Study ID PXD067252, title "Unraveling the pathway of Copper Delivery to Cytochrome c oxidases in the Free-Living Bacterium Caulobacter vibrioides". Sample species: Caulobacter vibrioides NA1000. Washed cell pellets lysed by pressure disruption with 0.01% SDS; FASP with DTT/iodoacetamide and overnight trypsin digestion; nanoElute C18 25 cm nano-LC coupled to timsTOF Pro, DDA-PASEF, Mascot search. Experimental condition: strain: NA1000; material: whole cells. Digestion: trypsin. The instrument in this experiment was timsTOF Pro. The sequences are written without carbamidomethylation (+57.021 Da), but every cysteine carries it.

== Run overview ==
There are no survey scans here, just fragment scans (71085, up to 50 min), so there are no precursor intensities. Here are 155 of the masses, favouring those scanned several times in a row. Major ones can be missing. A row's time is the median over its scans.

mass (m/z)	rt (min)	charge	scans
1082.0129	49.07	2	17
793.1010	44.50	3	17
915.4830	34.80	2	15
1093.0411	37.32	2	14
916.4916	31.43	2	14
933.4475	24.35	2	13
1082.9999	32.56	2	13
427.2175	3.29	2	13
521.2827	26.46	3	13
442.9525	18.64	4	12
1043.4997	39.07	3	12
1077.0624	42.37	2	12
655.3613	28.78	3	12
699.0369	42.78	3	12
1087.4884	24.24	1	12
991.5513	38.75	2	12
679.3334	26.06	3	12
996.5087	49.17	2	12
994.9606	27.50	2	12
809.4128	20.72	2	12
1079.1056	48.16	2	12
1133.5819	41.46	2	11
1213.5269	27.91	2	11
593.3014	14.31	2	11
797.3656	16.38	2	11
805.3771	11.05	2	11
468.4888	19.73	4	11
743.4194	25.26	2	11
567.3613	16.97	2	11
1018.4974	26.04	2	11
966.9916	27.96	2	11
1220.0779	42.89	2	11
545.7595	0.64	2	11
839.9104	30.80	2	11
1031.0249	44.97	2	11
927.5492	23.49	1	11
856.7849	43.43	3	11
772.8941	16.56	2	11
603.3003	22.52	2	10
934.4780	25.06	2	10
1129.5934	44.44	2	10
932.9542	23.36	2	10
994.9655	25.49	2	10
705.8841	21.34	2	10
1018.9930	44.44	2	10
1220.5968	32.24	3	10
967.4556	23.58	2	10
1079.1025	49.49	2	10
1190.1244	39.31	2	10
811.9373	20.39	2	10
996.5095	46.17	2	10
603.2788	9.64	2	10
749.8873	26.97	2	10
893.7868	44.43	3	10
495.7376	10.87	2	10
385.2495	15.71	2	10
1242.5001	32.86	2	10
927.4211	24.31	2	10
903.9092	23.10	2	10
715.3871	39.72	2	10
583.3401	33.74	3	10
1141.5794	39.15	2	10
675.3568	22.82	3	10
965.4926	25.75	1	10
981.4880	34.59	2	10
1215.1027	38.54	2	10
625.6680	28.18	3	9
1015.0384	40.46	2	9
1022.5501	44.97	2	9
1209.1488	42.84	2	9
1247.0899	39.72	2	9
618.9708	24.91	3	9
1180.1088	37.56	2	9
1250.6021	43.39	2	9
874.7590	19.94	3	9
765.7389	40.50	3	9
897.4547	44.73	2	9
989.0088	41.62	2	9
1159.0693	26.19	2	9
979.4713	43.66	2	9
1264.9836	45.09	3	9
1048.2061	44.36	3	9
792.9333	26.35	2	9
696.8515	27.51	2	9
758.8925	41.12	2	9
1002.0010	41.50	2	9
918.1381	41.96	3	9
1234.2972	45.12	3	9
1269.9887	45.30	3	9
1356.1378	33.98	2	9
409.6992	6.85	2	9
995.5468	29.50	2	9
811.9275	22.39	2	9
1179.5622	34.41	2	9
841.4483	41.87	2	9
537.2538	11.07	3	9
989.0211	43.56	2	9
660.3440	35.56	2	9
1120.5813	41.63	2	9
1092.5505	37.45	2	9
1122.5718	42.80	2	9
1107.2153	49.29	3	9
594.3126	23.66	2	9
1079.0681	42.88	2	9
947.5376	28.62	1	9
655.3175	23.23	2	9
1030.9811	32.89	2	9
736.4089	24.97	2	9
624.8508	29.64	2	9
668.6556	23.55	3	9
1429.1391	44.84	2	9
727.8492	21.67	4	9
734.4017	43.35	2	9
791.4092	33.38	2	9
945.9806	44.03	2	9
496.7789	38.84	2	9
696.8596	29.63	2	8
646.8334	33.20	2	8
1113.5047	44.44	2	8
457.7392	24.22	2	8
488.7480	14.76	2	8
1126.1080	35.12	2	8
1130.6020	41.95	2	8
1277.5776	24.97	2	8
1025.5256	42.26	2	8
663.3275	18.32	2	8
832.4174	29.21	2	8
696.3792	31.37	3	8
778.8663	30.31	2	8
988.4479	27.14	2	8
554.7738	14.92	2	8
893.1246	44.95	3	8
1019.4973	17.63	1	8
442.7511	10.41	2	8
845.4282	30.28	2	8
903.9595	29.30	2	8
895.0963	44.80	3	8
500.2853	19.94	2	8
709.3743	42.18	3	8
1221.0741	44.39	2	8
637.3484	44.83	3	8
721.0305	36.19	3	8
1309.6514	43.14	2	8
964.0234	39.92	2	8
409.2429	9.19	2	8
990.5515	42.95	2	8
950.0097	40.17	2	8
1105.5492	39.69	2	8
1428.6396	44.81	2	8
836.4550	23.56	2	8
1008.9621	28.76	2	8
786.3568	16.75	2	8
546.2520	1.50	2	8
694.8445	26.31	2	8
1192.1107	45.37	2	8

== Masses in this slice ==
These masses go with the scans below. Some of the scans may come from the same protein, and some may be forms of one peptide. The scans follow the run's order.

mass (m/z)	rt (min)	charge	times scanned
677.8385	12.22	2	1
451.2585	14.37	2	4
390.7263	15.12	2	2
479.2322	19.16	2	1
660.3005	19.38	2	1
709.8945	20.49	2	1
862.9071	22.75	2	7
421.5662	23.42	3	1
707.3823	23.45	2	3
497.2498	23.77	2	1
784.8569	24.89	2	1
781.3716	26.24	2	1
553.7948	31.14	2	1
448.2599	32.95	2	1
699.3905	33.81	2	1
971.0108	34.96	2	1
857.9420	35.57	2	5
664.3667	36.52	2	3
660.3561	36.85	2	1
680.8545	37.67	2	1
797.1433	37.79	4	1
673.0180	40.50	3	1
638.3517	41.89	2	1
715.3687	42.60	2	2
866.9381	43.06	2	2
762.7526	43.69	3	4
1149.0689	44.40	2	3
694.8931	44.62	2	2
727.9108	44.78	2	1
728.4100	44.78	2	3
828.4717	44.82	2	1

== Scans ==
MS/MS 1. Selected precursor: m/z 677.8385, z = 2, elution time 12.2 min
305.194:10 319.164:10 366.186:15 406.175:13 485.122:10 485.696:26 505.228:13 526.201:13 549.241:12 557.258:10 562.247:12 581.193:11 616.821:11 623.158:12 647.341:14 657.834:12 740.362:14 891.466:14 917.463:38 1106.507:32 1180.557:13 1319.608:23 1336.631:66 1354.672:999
Peak annotations: b10 at 1180.56, b3-H2O at 305.19, parent at 1354.67
ID: KPPRDNDDIER
Posterior probability: 60%
Lower-ranked matches: none close

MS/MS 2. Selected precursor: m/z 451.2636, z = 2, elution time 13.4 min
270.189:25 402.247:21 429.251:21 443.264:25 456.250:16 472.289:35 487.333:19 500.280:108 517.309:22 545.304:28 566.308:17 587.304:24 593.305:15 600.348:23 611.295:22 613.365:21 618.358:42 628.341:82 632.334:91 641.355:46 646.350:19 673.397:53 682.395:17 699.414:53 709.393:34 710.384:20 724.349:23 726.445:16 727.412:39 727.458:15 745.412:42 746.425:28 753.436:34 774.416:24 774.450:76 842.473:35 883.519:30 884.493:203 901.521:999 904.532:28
Peak annotations: y3 +QVR at 402.25, y5 +TE at 632.33, y6 +L at 745.41, b2 +RL at 270.19, b4 +TE at 500.28, b5 +Q at 628.34, b6 +V at 727.41, b6-H2O at 709.39, b6-NH3 at 710.38, a4 at 472.29, a5 at 600.35, a6 at 699.41, parent at 901.52
ID: RLTEQVR
Posterior probability: 99%
Lower-ranked matches: none close

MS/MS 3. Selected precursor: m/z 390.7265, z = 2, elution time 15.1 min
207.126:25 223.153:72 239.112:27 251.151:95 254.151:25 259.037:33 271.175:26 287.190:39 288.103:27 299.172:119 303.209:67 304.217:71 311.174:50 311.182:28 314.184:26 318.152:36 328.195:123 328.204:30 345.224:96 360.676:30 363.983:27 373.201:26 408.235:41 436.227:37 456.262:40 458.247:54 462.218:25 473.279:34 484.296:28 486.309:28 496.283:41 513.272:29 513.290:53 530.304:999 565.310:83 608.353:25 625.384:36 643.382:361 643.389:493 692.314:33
Peak annotations: y3 +IGR at 345.22, y4 +Q at 473.28, y5 +G at 530.30, y6 +L at 643.39, b2 +HL at 251.15, b4 +GQ at 436.23, y3-NH3 at 328.20, y4-NH3 at 456.26, y5-NH3 at 513.27, a2 at 223.15, a4 at 408.24, internal LGQ at 299.17
ID: HLGQIGR
Posterior probability: 99%
Lower-ranked matches: none close

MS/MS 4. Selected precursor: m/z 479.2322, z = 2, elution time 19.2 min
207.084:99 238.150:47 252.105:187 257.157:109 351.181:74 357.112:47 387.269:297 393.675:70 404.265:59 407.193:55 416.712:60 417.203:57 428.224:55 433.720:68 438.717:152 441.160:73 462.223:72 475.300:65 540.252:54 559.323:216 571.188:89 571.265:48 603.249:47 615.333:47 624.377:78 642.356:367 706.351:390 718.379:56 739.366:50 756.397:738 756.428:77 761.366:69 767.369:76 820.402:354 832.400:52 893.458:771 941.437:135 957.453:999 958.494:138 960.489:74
Peak annotations: y3 +IVR at 387.27, y5 +GD at 559.32, y6 +M(ox) at 706.35, y7 +N at 820.40, b2 +HN at 252.11, b5 +M(ox)GD at 571.19, y2-NH3 at 257.16, y6-CH4SO at 642.36, y7-CH4SO at 756.40, parent at 957.45
ID: HNM(ox)GDIVR
Posterior probability: 99%
Lower-ranked matches: none close

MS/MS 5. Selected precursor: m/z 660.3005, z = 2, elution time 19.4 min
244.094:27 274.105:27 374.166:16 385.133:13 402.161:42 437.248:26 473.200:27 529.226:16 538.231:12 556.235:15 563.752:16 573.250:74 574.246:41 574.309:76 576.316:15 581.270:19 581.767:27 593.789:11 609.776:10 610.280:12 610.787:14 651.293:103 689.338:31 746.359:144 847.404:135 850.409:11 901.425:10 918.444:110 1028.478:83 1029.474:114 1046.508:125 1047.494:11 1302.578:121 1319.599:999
Peak annotations: y3 +YVR at 437.25, y4 +H at 574.31, y5 +D at 689.34, y6 +G at 746.36, y7 +T at 847.40, y8 +A at 918.44, y9 +Q at 1046.51, y10 2+ +D at 581.27, y11 2+ +G at 609.78, b3 +TGD at 274.11, b4 +Q at 402.16, b5 +A at 473.20, b6 +T at 574.25, b11 2+ at 573.25, y8-NH3 at 901.43, y9-H2O at 1028.48, y9-NH3 at 1029.47, b4-NH3 at 385.13, b6-H2O at 556.24, a4 at 374.17, parent-H2O 2+ at 651.29, parent at 1319.60, internal DQ at 244.09, y10 2+ iso1 at 581.77, y11 2+ iso1 at 610.28, y11 2+ iso2 at 610.79
ID: TGDQATGDHYVR
Posterior probability: 99%
Lower-ranked matches: none close

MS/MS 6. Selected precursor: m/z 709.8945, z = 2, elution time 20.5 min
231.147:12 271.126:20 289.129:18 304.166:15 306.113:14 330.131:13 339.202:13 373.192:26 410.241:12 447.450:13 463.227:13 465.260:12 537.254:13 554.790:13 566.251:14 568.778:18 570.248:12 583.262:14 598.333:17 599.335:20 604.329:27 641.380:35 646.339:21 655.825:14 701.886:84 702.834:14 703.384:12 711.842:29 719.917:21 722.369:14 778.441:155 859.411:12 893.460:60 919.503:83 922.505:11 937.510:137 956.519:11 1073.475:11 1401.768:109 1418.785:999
Peak annotations: y5 at 641.38, y6 +H at 778.44, y7 +D at 893.46, b9-H2O at 956.52, parent at 1418.79
ID: VLVVDDHPVNRR
Posterior probability: 90%
Lower-ranked matches: none close

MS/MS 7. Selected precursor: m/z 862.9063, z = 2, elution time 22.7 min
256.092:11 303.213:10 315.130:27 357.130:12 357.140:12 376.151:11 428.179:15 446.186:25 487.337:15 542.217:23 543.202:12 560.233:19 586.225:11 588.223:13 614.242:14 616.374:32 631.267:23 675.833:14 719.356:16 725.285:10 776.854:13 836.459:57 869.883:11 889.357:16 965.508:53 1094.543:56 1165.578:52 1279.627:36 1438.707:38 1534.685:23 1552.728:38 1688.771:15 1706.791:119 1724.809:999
Peak annotations: y2 +KR at 303.21, y4 +AL at 487.34, y5 +E at 616.37, y7 +GY at 836.46, y8 +E at 965.51, y9 +E at 1094.54, y10 +A at 1165.58, y11 +N at 1279.63, y12 2+ +A at 675.83, y13 2+ +S at 719.36, y14 +D at 1552.73, y14 2+ at 776.85, b5 at 446.19, b6 +N at 560.23, b7 +A at 631.27, b9 +EE at 889.36, y14-H2O at 1534.69, b4-H2O at 357.14, b5-H2O at 428.18, b6-H2O at 542.22, b6-NH3 at 543.20, b7-NH3 at 614.24, parent at 1724.81, internal NAE at 315.13
ID: TADSANAEEGYEALKR
Posterior probability: 99%
Lower-ranked matches: none close

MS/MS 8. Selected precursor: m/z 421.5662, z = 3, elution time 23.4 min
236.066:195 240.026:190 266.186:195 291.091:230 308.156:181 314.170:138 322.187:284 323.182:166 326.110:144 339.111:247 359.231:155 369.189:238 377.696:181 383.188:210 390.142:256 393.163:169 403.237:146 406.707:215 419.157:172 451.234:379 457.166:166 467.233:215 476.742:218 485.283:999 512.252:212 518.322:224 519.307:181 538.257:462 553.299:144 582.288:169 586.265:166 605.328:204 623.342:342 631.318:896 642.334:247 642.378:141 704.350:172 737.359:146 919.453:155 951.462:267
Peak annotations: y4 at 485.28, y6 +DH at 737.36, y6 2+ at 369.19, y8 +VD at 951.46, y8-H2O 2+ at 467.23, b6-H2O at 623.34, internal VVD at 314.17
ID: VLVVDDHPVNR
Posterior probability: 90%
Lower-ranked matches: none close

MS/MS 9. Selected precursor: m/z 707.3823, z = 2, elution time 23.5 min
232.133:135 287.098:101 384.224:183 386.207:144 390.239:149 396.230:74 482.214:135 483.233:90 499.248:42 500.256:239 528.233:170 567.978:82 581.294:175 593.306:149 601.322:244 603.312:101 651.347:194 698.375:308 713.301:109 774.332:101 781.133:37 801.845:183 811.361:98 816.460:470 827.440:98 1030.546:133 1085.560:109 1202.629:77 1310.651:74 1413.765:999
Peak annotations: y3 +KDK at 390.24, y7 at 816.46, y9 +DV at 1030.55, b4 at 384.22, b5 +D at 499.25, b6-NH3 at 581.29, parent-H2O 2+ at 698.38, parent at 1413.77, internal NGD at 287.10
ID: IVNGDVPESLKDK
Posterior probability: 90%
Lower-ranked matches: none close

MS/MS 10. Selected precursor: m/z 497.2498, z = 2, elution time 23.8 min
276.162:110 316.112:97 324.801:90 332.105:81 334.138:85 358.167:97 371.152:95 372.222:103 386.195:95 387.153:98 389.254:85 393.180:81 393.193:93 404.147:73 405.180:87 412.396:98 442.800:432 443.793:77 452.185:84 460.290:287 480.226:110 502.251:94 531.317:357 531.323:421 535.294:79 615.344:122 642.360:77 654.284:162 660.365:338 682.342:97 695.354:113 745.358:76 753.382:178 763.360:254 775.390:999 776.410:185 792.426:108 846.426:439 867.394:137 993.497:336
Peak annotations: y2 +TR at 276.16, y3 +I at 389.25, y4 +A at 460.29, y5 +A at 531.32, y6 +E at 660.37, y7 +D at 775.39, y8 +A at 846.43, b3 +FAD at 334.14, y3-NH3 at 372.22, y6-H2O at 642.36, parent at 993.50, internal ADE at 316.11, internal ADEA at 387.15
ID: FADEAAITR
Posterior probability: 90%
Lower-ranked matches: none close

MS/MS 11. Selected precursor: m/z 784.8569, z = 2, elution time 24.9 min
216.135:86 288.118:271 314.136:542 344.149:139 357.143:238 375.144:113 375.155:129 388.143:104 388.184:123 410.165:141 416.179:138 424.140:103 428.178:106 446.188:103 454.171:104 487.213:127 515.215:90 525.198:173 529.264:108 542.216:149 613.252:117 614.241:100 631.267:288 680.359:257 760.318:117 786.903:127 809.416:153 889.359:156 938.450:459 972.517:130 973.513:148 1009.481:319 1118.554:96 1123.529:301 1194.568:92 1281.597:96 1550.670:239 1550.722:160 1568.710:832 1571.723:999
Relative to scan 7, this peptide measures about 156.10 Da lighter. Shared peaks include that scan's b5, b7 and b9. Moved by the same mass: scan 7's y7 to 680.36 (y6 here), y8 to 809.42 (y7 here), y9 to 938.45 (y8 here), y10 to 1009.48 (y9 here), y11 to 1123.53 (y10 here).
Peak annotations: y6 at 680.36, y7 +E at 809.42, y8 +E at 938.45, y9 +A at 1009.48, y10 +N at 1123.53, y11 +A at 1194.57, y12 +S at 1281.60, b3 +TAD at 288.12, b4 +S at 375.16, b5 +A at 446.19, b7 +NA at 631.27, b8 +E at 760.32, b9 +E at 889.36, b4-H2O at 357.14, b5-H2O at 428.18, b6-H2O at 542.22, b7-H2O at 613.25, b7-NH3 at 614.24, parent at 1568.71
ID: TADSANAEEGYEALK
Posterior probability: 99%
Lower-ranked matches: none close

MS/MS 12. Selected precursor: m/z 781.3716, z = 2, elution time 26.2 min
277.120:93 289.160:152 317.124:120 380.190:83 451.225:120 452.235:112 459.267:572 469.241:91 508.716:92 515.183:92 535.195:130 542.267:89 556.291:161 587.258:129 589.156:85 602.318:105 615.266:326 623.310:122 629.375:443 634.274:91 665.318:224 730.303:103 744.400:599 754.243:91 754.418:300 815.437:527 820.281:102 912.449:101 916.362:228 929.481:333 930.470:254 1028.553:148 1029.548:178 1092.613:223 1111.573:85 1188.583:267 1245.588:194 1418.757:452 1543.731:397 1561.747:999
Peak annotations: y2 +NR at 289.16, y4 +GL at 459.27, y6 +AV at 629.38, y7 +D at 744.40, y8 +A at 815.44, y9 +N at 929.48, y10 +V at 1028.55, y11 +C at 1188.58, y12 +G at 1245.59, y12 2+ at 623.31, y9-NH3 at 912.45, y13-NH3 2+ at 665.32, b7-H2O at 615.27, parent at 1561.75, y10 iso1 at 1029.55
ID: GSATGCVNADAVGLNR
Posterior probability: 99%
Lower-ranked matches: none close

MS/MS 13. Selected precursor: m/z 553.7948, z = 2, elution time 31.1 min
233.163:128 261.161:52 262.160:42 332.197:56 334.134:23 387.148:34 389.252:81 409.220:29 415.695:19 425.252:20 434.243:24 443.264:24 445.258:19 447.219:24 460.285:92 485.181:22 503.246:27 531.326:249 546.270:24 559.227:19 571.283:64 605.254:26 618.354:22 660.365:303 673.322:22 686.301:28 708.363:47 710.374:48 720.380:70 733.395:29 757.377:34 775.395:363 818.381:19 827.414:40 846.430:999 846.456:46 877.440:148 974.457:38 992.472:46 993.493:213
Compared with scan 10, the neutral mass is about 113.09 Da heavier. The peaks in common include scan 10's y3, y4, y5, y6, y7 and y8. Moved by the same mass: that scan's b3 to 447.22 (b4 here).
Peak annotations: y3 +ITR at 389.25, y4 +A at 460.29, y5 +A at 531.33, y6 +E at 660.37, y7 +D at 775.40, y8 +A at 846.43, y9 +F at 993.49, b2 +LF at 261.16, b3 +A at 332.20, b4 +D at 447.22, y4-NH3 at 443.26, y7-H2O at 757.38, a2 at 233.16, internal ADEA at 387.15
ID: LFADEAAITR
Posterior probability: 99%
Lower-ranked matches: none close

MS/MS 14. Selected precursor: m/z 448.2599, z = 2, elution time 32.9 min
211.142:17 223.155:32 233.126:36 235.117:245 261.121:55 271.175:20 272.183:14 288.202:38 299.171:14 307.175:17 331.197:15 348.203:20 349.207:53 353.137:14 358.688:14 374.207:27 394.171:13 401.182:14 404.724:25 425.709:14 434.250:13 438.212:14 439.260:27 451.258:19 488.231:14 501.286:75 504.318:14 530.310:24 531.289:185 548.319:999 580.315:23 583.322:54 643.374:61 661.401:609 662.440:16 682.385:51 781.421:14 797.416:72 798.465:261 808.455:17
Peak annotations: y2 +IR at 288.20, y3 +Y at 451.26, y4 +P at 548.32, y5 +L at 661.40, y6 +H at 798.47, b2 +PH at 235.12, b3 +L at 348.20, y2-NH3 at 271.18, y4-H2O at 530.31, y4-NH3 at 531.29, y6-NH3 at 781.42, parent-H2O 2+ at 439.26, internal LP at 211.14, internal PY-CO at 233.13, internal PY at 261.12, internal LPY at 374.21
ID: PHLPYIR
Posterior probability: 99%
Lower-ranked matches: none close

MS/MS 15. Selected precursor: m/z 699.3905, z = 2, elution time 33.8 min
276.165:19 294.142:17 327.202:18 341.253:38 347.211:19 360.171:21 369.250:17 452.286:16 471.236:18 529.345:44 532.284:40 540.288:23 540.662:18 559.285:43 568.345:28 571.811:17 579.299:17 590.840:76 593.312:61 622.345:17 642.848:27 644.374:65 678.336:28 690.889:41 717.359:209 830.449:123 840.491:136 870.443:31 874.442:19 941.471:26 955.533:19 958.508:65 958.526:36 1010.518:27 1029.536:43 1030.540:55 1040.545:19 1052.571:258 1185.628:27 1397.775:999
Peak annotations: y5 at 532.28, y7 +GQ at 717.36, y8 +L at 830.45, y9 +Q at 958.51, y10 +A at 1029.54, y11 2+ +L at 571.81, b4 at 369.25, b6 +AQ at 568.35, y9-NH3 at 941.47, y9-NH3 2+ at 471.24, a4 at 341.25, parent-NH3 2+ at 690.89, y10 iso1 at 1030.54
ID: ALALAQLGQSQAAR
Posterior probability: 90%
Lower-ranked matches: none close
Probably mixed in: AFKPDPVDAGLIR (2+, m/z 699.89): b3 at 347.21, y5 at 529.35, b5 at 559.29, y6 at 644.37, y8 at 840.49, y10 at 1052.57

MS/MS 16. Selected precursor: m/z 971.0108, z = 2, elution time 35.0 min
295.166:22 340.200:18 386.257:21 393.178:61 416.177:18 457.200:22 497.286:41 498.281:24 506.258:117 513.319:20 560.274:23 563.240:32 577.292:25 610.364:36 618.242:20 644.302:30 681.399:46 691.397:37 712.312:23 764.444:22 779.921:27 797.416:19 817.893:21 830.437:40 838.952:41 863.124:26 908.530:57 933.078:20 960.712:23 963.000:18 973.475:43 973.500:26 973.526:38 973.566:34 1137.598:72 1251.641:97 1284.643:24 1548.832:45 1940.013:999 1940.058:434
Peak annotations: y5 at 497.29, y6 +L at 610.36, y7 +A at 681.40, y10 +GVA at 908.53, y12 +ND at 1137.60, y13 +N at 1251.64, y16 +LAL at 1548.83, y17 2+ +Q at 838.95, b3 +TYQ at 393.18, b4 +L at 506.26, b5 +A at 577.29, y17-NH3 2+ at 830.44, b5-NH3 at 560.27, internal LNND at 457.20
ID: TYQLALNNDGVAALHGGVK
Posterior probability: 99%
Lower-ranked matches: none close

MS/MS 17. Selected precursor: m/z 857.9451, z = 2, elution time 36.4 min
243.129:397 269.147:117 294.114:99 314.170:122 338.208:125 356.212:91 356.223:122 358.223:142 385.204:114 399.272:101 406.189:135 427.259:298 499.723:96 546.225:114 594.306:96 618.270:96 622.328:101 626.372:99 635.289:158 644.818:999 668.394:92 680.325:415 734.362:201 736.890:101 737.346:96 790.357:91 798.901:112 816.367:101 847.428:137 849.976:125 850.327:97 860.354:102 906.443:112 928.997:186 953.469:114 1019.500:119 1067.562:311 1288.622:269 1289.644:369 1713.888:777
Peak annotations: y3 +CAR at 406.19, y5 +QT at 635.29, y6 +V at 734.36, y9 +GDL at 1019.50, y12 +PTA at 1288.62, y12 2+ at 644.82, y13 2+ +A at 680.33, y14 2+ +I at 736.89, b2 +LE at 243.13, b3 +I at 356.22, b4 +A at 427.26, y5-NH3 at 618.27, b3-H2O at 338.21, internal EIA at 314.17
ID: LEIAPTAGDLVQTCAR
Posterior probability: 90%
Lower-ranked matches: none close

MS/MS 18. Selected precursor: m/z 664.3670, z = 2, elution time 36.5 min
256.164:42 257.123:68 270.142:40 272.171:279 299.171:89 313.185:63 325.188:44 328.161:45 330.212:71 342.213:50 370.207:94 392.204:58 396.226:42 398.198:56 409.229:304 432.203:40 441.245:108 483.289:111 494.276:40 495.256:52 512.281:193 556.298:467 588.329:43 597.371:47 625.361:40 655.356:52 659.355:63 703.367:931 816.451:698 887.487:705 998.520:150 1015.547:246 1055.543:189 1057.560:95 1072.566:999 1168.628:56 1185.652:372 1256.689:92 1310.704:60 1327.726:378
Peak annotations: y2 +PR at 272.17, y3 +H at 409.23, y4 +F at 556.30, y5 +F at 703.37, y6 +L at 816.45, y7 +A at 887.49, y8 +Q at 1015.55, y9 +G at 1072.57, y10 +I at 1185.65, y11 +A at 1256.69, b3 +AAI at 256.16, b4 +G at 313.19, b5 +Q at 441.25, b6 +A at 512.28, b7 +L at 625.36, y3-NH3 at 392.20, y8-NH3 at 998.52, y9-NH3 at 1055.54, y10-NH3 at 1168.63, b6-H2O at 494.28, b6-NH3 at 495.26, a7 at 597.37, parent-H2O 2+ at 655.36, parent at 1327.73, internal GQA at 257.12, internal IGQ at 299.17, internal AIGQ at 370.21, internal FFH at 432.20
ID: AAIGQALFFHPR
Posterior probability: 99%
Lower-ranked matches: none close

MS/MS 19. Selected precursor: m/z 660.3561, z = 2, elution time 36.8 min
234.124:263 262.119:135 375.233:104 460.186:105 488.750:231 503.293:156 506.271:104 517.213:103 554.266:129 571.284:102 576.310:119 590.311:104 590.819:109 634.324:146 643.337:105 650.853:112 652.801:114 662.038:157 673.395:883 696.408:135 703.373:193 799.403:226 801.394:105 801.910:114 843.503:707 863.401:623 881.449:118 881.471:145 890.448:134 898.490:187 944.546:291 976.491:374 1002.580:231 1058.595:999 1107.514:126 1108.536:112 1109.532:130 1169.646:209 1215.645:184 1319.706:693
Peak annotations: y4 at 503.29, y6 +GL at 673.40, y8 +GL at 843.50, y9 +T at 944.55, y11 +GG at 1058.60, b2 +NF at 262.12, b5-NH3 at 460.19, b9-H2O at 799.40, a2 at 234.12, parent at 1319.71
ID: NFGGTGLGLNITR
Posterior probability: 90%
Lower-ranked matches: none close
Probably mixed in: LVMLCNDVSLR (2+, m/z 660.34): y3 at 375.23, y6 at 703.37, y7 at 863.40, y8 at 976.49

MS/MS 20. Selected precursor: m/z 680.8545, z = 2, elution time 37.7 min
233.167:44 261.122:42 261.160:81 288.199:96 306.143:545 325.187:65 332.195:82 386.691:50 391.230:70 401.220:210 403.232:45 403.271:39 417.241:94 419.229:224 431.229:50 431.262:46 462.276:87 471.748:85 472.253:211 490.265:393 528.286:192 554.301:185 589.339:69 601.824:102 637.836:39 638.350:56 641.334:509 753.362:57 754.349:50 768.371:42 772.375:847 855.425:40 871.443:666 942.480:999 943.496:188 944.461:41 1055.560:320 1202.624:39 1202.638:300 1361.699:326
Peak annotations: y2 +LR at 288.20, y3 +E at 417.24, y4 +H at 554.30, y5 +S at 641.33, y6 +M at 772.38, y6 2+ at 386.69, y7 +V at 871.44, y8 +A at 942.48, y8 2+ at 471.75, y9 +L at 1055.56, y9 2+ at 528.29, y10 +F at 1202.64, y10 2+ at 601.82, b3 +SAF at 306.14, b4 +L at 419.23, b5 +A at 490.27, b6 +V at 589.34, b9 +MSH at 944.46, b4-H2O at 401.22, b5-H2O at 472.25, a4 at 391.23, internal FL at 261.16, internal AFL at 332.20, internal AFLA at 403.23, internal FLAV at 431.26
ID: SAFLAVMSHELR
Posterior probability: 99%
Lower-ranked matches: none close

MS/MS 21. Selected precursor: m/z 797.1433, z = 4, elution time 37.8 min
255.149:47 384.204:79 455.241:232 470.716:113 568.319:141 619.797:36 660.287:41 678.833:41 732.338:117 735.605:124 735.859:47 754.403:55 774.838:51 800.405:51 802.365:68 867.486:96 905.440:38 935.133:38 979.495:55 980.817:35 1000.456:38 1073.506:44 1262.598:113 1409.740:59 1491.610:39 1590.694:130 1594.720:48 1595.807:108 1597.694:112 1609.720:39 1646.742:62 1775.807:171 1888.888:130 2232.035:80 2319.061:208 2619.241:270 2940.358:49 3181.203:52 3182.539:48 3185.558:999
Peak annotations: y9 2+ at 470.72, y12 2+ +QGL at 619.80, y16 at 1646.74, y17 +E at 1775.81, y18 +L at 1888.89, y22 at 2232.04, y23 +S at 2319.06, y28 4+ at 735.61, b3 +VFH at 384.20, b4 +A at 455.24, b5 +I at 568.32, b6 +W at 754.40, b7 +L at 867.49, y19-NH3 2+ at 1000.46, parent at 3185.56, y28 4+ iso1 at 735.86
ID: VFHAIWLSSGAQLEVGHDQGLHAGDDAAQR
Posterior probability: 90%
Lower-ranked matches: none close

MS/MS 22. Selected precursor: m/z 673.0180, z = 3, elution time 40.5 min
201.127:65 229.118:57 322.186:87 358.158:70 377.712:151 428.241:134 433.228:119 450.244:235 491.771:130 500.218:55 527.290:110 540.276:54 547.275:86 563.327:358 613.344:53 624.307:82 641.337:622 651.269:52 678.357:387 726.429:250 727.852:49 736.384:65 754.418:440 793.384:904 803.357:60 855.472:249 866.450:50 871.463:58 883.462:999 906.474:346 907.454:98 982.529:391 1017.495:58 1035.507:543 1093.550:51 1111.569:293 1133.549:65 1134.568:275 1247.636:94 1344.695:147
Peak annotations: y2 +FR at 322.19, y3 +Q at 450.24, y4 +L at 563.33, y5 +D at 678.36, y6 +D at 793.38, y7 +I at 906.47, y8 +E at 1035.51, y9 +V at 1134.57, b4 at 527.29, b5 +N at 641.34, b6 +L at 754.42, b6 2+ at 377.71, b7 +E at 883.46, b8 +V at 982.53, b8 2+ at 491.77, b9 +E at 1111.57, b12 2+ +IDD at 727.85, y8-H2O at 1017.50, b5-NH3 at 624.31, b9-H2O at 1093.55, a5 at 613.34, internal EV at 229.12, internal EVE at 358.16
ID: QRLENLEVEIDDLQFR
Posterior probability: 99%
Lower-ranked matches: none close

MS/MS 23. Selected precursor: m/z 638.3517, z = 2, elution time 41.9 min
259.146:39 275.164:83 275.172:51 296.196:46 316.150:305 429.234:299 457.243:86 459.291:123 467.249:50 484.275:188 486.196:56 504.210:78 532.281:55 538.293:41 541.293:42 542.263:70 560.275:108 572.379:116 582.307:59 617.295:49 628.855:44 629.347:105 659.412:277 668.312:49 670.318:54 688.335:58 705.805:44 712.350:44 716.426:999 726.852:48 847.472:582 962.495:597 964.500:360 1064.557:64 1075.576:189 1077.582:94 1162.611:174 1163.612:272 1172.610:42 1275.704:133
Peak annotations: y3 +GAK at 275.17, y5 +IA at 459.29, y6 +L at 572.38, y7 +S at 659.41, y8 +G at 716.43, y9 +M at 847.47, y10 +D at 962.50, y11 +L at 1075.58, y11 2+ at 538.29, y12 +S at 1162.61, b4 at 429.23, b5 +M at 560.28, b6 +G at 617.30, b3-H2O at 296.20, b5-H2O at 542.26, a5 at 532.28, parent-H2O 2+ at 629.35, internal SLD at 316.15
ID: LSLDMGSLIAGAK
Posterior probability: 99%
Lower-ranked matches: none close

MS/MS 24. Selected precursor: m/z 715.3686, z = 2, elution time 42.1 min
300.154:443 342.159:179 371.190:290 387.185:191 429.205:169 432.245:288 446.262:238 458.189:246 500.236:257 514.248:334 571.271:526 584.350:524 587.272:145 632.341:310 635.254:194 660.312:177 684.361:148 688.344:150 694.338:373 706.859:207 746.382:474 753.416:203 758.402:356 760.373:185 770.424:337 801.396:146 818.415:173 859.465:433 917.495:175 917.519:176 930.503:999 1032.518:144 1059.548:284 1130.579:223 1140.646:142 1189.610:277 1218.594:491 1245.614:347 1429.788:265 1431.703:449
Peak annotations: y4 at 446.26, y5 +W at 632.34, y6 +N at 746.38, y7 +L at 859.47, y8 +A at 930.50, y9 +E at 1059.55, y10 +A at 1130.58, y11 +D at 1245.61, b3 +ALD at 300.15, b4 +A at 371.19, b5 +E at 500.24, b6 +A at 571.27, b7 +L at 684.36, parent-NH3 2+ at 706.86
ID: ALDAEALNWLADK
Posterior probability: 99%
Lower-ranked matches: none close

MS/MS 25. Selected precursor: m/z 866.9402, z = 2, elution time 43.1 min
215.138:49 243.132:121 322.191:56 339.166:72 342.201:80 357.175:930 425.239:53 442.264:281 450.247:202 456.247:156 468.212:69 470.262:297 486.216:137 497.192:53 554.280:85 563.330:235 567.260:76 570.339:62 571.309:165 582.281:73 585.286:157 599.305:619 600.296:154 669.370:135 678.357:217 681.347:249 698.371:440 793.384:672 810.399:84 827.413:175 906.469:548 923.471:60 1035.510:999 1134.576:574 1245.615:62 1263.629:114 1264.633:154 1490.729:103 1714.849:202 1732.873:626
Compared with scan 22, the neutral mass is about 284.17 Da lighter. The peaks in common include scan 22's y2, y3, y4, y5, y6, y7, y8 and y9. Moved by the same mass: scan 22's b5 to 357.18 (b3 here), b6 to 470.26 (b4 here), b7 to 599.31 (b5 here), b8 to 698.37 (b6 here), b9 to 827.41 (b7 here).
Peak annotations: y2 +FR at 322.19, y3 +Q at 450.25, y4 +L at 563.33, y5 +D at 678.36, y6 +D at 793.38, y7 +I at 906.47, y8 +E at 1035.51, y9 +V at 1134.58, y10 +E at 1263.63, y12 +NL at 1490.73, y13 2+ +E at 810.40, b2 +LE at 243.13, b3 +N at 357.18, b4 +L at 470.26, b5 +E at 599.31, b6 +V at 698.37, b7 +E at 827.41, y10-H2O at 1245.62, b3-H2O at 339.17, b5-NH3 at 582.28, b6-NH3 at 681.35, b8-NH3 at 923.47, a2 at 215.14, a4 at 442.26, a5 at 571.31, parent at 1732.87, internal LEV at 342.20, internal NLEV at 456.25, internal ENLE at 486.22, y10 iso1 at 1264.63
ID: LENLEVEIDDLQFR
Posterior probability: 99%
Lower-ranked matches: none close

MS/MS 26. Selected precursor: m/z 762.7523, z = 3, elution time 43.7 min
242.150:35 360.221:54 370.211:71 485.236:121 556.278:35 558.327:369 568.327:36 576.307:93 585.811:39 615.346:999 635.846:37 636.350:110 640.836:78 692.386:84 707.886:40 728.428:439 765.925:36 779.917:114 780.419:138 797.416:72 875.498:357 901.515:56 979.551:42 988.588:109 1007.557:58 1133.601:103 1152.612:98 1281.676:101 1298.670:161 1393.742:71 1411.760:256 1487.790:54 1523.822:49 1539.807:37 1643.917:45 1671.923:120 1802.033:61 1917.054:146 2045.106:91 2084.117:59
Peak annotations: y4 at 360.22, y6 +PT at 558.33, y7 +G at 615.35, y8 +L at 728.43, y9 +F at 875.50, y10 +L at 988.59, y11 2+ +F at 568.33, y18 at 1802.03, y18 2+ at 901.52, y19 +D at 1917.05, y20 +Q at 2045.11, b3 +AGL at 242.15, b4 +Q at 370.21, b5 +D at 485.24, b8 +PSK at 797.42, b10 +PI at 1007.56, b12 2+ +GS at 576.31, b13 +F at 1298.67, b14 +L at 1411.76, b15 2+ +F at 779.92, b16 +L at 1671.92, b12-H2O at 1133.60, b13-H2O 2+ at 640.84, b14-H2O at 1393.74, a10 at 979.55, a16 at 1643.92, b15 2+ iso1 at 780.42
ID: AGLQDPSKPIGSFLFLGPTGVGK
Posterior probability: 99%
Lower-ranked matches: none close

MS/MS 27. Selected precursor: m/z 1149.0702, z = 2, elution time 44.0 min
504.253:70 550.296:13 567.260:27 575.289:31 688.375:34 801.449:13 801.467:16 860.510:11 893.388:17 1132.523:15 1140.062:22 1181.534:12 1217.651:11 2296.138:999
Peak annotations: nothing assigned
ID: no confident match

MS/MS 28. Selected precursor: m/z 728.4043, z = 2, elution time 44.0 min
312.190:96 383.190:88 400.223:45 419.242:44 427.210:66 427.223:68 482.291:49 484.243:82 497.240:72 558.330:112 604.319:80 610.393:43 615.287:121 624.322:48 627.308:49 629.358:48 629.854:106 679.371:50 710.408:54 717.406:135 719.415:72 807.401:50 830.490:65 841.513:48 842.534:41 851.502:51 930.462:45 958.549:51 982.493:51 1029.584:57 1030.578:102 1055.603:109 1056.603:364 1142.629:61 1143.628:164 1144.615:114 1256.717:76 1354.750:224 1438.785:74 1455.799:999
Peak annotations: y5 at 558.33, y8 +LGL at 841.51, y10 +GM at 1029.58, y11 +N(deam) at 1144.62, y12 2+ +L at 629.36, y13 +P at 1354.75, b3 +TPL at 312.19, b4 +N(deam) at 427.22, b5 +G at 484.24, b6 +M at 615.29, parent at 1455.80, internal PLN(deam)G at 383.19
ID: TPLN(deam)GMLGLAQALR
Posterior probability: 90%
Lower-ranked matches: none close

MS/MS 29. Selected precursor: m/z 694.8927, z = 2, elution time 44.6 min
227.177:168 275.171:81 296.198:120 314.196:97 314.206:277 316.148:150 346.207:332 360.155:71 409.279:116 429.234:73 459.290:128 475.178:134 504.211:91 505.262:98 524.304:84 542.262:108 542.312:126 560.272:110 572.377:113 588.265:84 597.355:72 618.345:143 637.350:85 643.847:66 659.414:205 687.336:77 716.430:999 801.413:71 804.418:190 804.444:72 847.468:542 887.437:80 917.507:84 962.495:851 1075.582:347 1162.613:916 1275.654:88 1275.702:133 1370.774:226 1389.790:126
Compared with scan 23, the neutral mass is about 113.08 Da heavier. Recurring here: that scan's y5, y6, y7, y8, y9, y10, y11 and y12. Shifted by that mass: that scan's b4 to 542.31 (b5 here).
Peak annotations: y3 +GAK at 275.17, y4 +A at 346.21, y5 +I at 459.29, y6 +L at 572.38, y7 +S at 659.41, y8 +G at 716.43, y9 +M at 847.47, y10 +D at 962.50, y11 +L at 1075.58, y12 +S at 1162.61, y13 +L at 1275.70, b2 +LL at 227.18, b3 +S at 314.21, b5 +LD at 542.31, b3-H2O at 296.20, b4-H2O at 409.28, b5-H2O at 524.30, internal SLD at 316.15, internal LSLD at 429.23
ID: LLSLDMGSLIAGAK
Posterior probability: 99%
Lower-ranked matches: none close

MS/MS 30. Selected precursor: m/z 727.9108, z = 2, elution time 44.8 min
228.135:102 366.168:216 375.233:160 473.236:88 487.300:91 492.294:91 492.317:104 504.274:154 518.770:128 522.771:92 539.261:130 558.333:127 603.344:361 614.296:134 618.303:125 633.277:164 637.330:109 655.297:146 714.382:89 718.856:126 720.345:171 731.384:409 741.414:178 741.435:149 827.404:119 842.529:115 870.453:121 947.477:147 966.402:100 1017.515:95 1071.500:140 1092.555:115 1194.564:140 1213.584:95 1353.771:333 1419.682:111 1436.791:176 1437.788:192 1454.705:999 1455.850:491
Relative to scan 28, the neutral mass is about 0.99 Da lighter. Recurring here: that scan's y5. Shifted by that mass: that scan's b6 to 614.30, y13 to 1353.77.
Peak annotations: y4 at 487.30, y5 +A at 558.33, y13 at 1353.77, b6 at 614.30
ID: TPLNGMLGLAQALR
Posterior probability: 90%
Lower-ranked matches: none close

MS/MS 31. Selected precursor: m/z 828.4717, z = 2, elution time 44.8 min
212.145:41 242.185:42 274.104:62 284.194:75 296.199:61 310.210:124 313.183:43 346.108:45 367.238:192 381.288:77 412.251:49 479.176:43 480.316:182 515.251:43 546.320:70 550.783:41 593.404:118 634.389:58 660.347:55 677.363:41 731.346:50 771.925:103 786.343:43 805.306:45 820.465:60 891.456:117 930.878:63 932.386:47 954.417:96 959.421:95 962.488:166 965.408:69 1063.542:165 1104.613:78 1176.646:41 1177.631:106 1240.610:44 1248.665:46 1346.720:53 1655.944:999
Peak annotations: y5 at 546.32, y6 +M at 677.36, y8 +DV at 891.46, y9 +A at 962.49, y10 +T at 1063.54, y11 +L at 1176.65, y13 +VA at 1346.72, y15 2+ +PV at 771.93, b3 +LPV at 310.21, b5 +VA at 480.32, b6 +L at 593.40, y2-H2O at 242.19, y6-NH3 at 660.35, internal VAL at 284.19, internal AQI at 313.18
ID: LPVVALTADVMSAQIK
Posterior probability: 99%
Lower-ranked matches: none close

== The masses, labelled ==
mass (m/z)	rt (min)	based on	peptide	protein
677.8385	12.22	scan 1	KPPRDNDDIER (uncertain)	histidine kinase (A0A0H3CCG2), if the peptide is right
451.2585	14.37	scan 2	RLTEQVR	histidine kinase (A0A0H3CCG2)
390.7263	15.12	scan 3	HLGQIGR	histidine kinase (A0A0H3CCG2)
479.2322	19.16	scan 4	HNM(ox)GDIVR	clpB
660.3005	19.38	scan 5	TGDQATGDHYVR	phyR
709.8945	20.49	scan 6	VLVVDDHPVNRR	histidine kinase (A0A0H3CCG2)
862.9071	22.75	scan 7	TADSANAEEGYEALKR	clpB
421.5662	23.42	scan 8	VLVVDDHPVNR	histidine kinase (A0A0H3CCG2)
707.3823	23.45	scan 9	IVNGDVPESLKDK	clpB
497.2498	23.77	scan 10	FADEAAITR	clpB
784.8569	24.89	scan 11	TADSANAEEGYEALK	clpB
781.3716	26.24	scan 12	GSATGCVNADAVGLNR	Uncharacterized protein (A0A0H3CC07)
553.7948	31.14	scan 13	LFADEAAITR	clpB
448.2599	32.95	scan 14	PHLPYIR	phyR
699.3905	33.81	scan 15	ALALAQLGQSQAAR	histidine kinase (A0A0H3CCG2)
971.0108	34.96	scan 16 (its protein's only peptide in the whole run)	TYQLALNNDGVAALHGGVK	Aldose 1-epimerase (A0A0H3C7G5) (rests on one peptide)
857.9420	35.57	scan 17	LEIAPTAGDLVQTCAR	histidine kinase (A0A0H3CCG2)
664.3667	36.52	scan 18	AAIGQALFFHPR	phyR
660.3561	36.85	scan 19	NFGGTGLGLNITR	histidine kinase (A0A0H3CCG2)
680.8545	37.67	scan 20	SAFLAVMSHELR	histidine kinase (A0A0H3CCG2)
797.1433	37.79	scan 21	VFHAIWLSSGAQLEVGHDQGLHAGDDAAQR	phyR
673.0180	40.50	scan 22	QRLENLEVEIDDLQFR	clpB
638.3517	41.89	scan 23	LSLDMGSLIAGAK	clpB
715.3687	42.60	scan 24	ALDAEALNWLADK	clpB
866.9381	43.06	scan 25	LENLEVEIDDLQFR	clpB
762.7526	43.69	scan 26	AGLQDPSKPIGSFLFLGPTGVGK	clpB
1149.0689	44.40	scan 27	no label	-
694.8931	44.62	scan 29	LLSLDMGSLIAGAK	clpB
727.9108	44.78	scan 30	TPLNGMLGLAQALR	histidine kinase (A0A0H3CCG2)
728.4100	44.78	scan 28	TPLN(deam)GMLGLAQALR	histidine kinase (A0A0H3CCG2)
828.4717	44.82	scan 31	LPVVALTADVMSAQIK	histidine kinase (A0A0H3CCG2)

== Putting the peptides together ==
- Scans 2, 3, 6, 8, 15, 17, 19, 20, 28, 30 and 31: 10 peptides of histidine kinase (CCNA_03171, A0A0H3CCG2). These scans cover residues 155-161, 314-327, 408-414, 466-491, 531-546, 650-662, 720-731 and 792-807 of its 850 residues. Scan 1 may belong here too.
- Scans 4, 7, 9, 10, 11, 13, 22, 23, 24, 25, 26 and 29: 12 peptides of Chaperone protein ClpB (clpB, Q9A9T4). These scans cover residues 148-163, 223-235, 237-250, 439-454, 587-609, 620-629, 767-774 and 792-804 of its 859 residues.
- Scans 5, 14, 18 and 21: 4 peptides of Anti-anti sigma factor/receiver protein PhyR (phyR, A0A0H3CBZ6). These scans cover residues 9-15, 22-33, 59-88 and 249-260 of its 266 residues.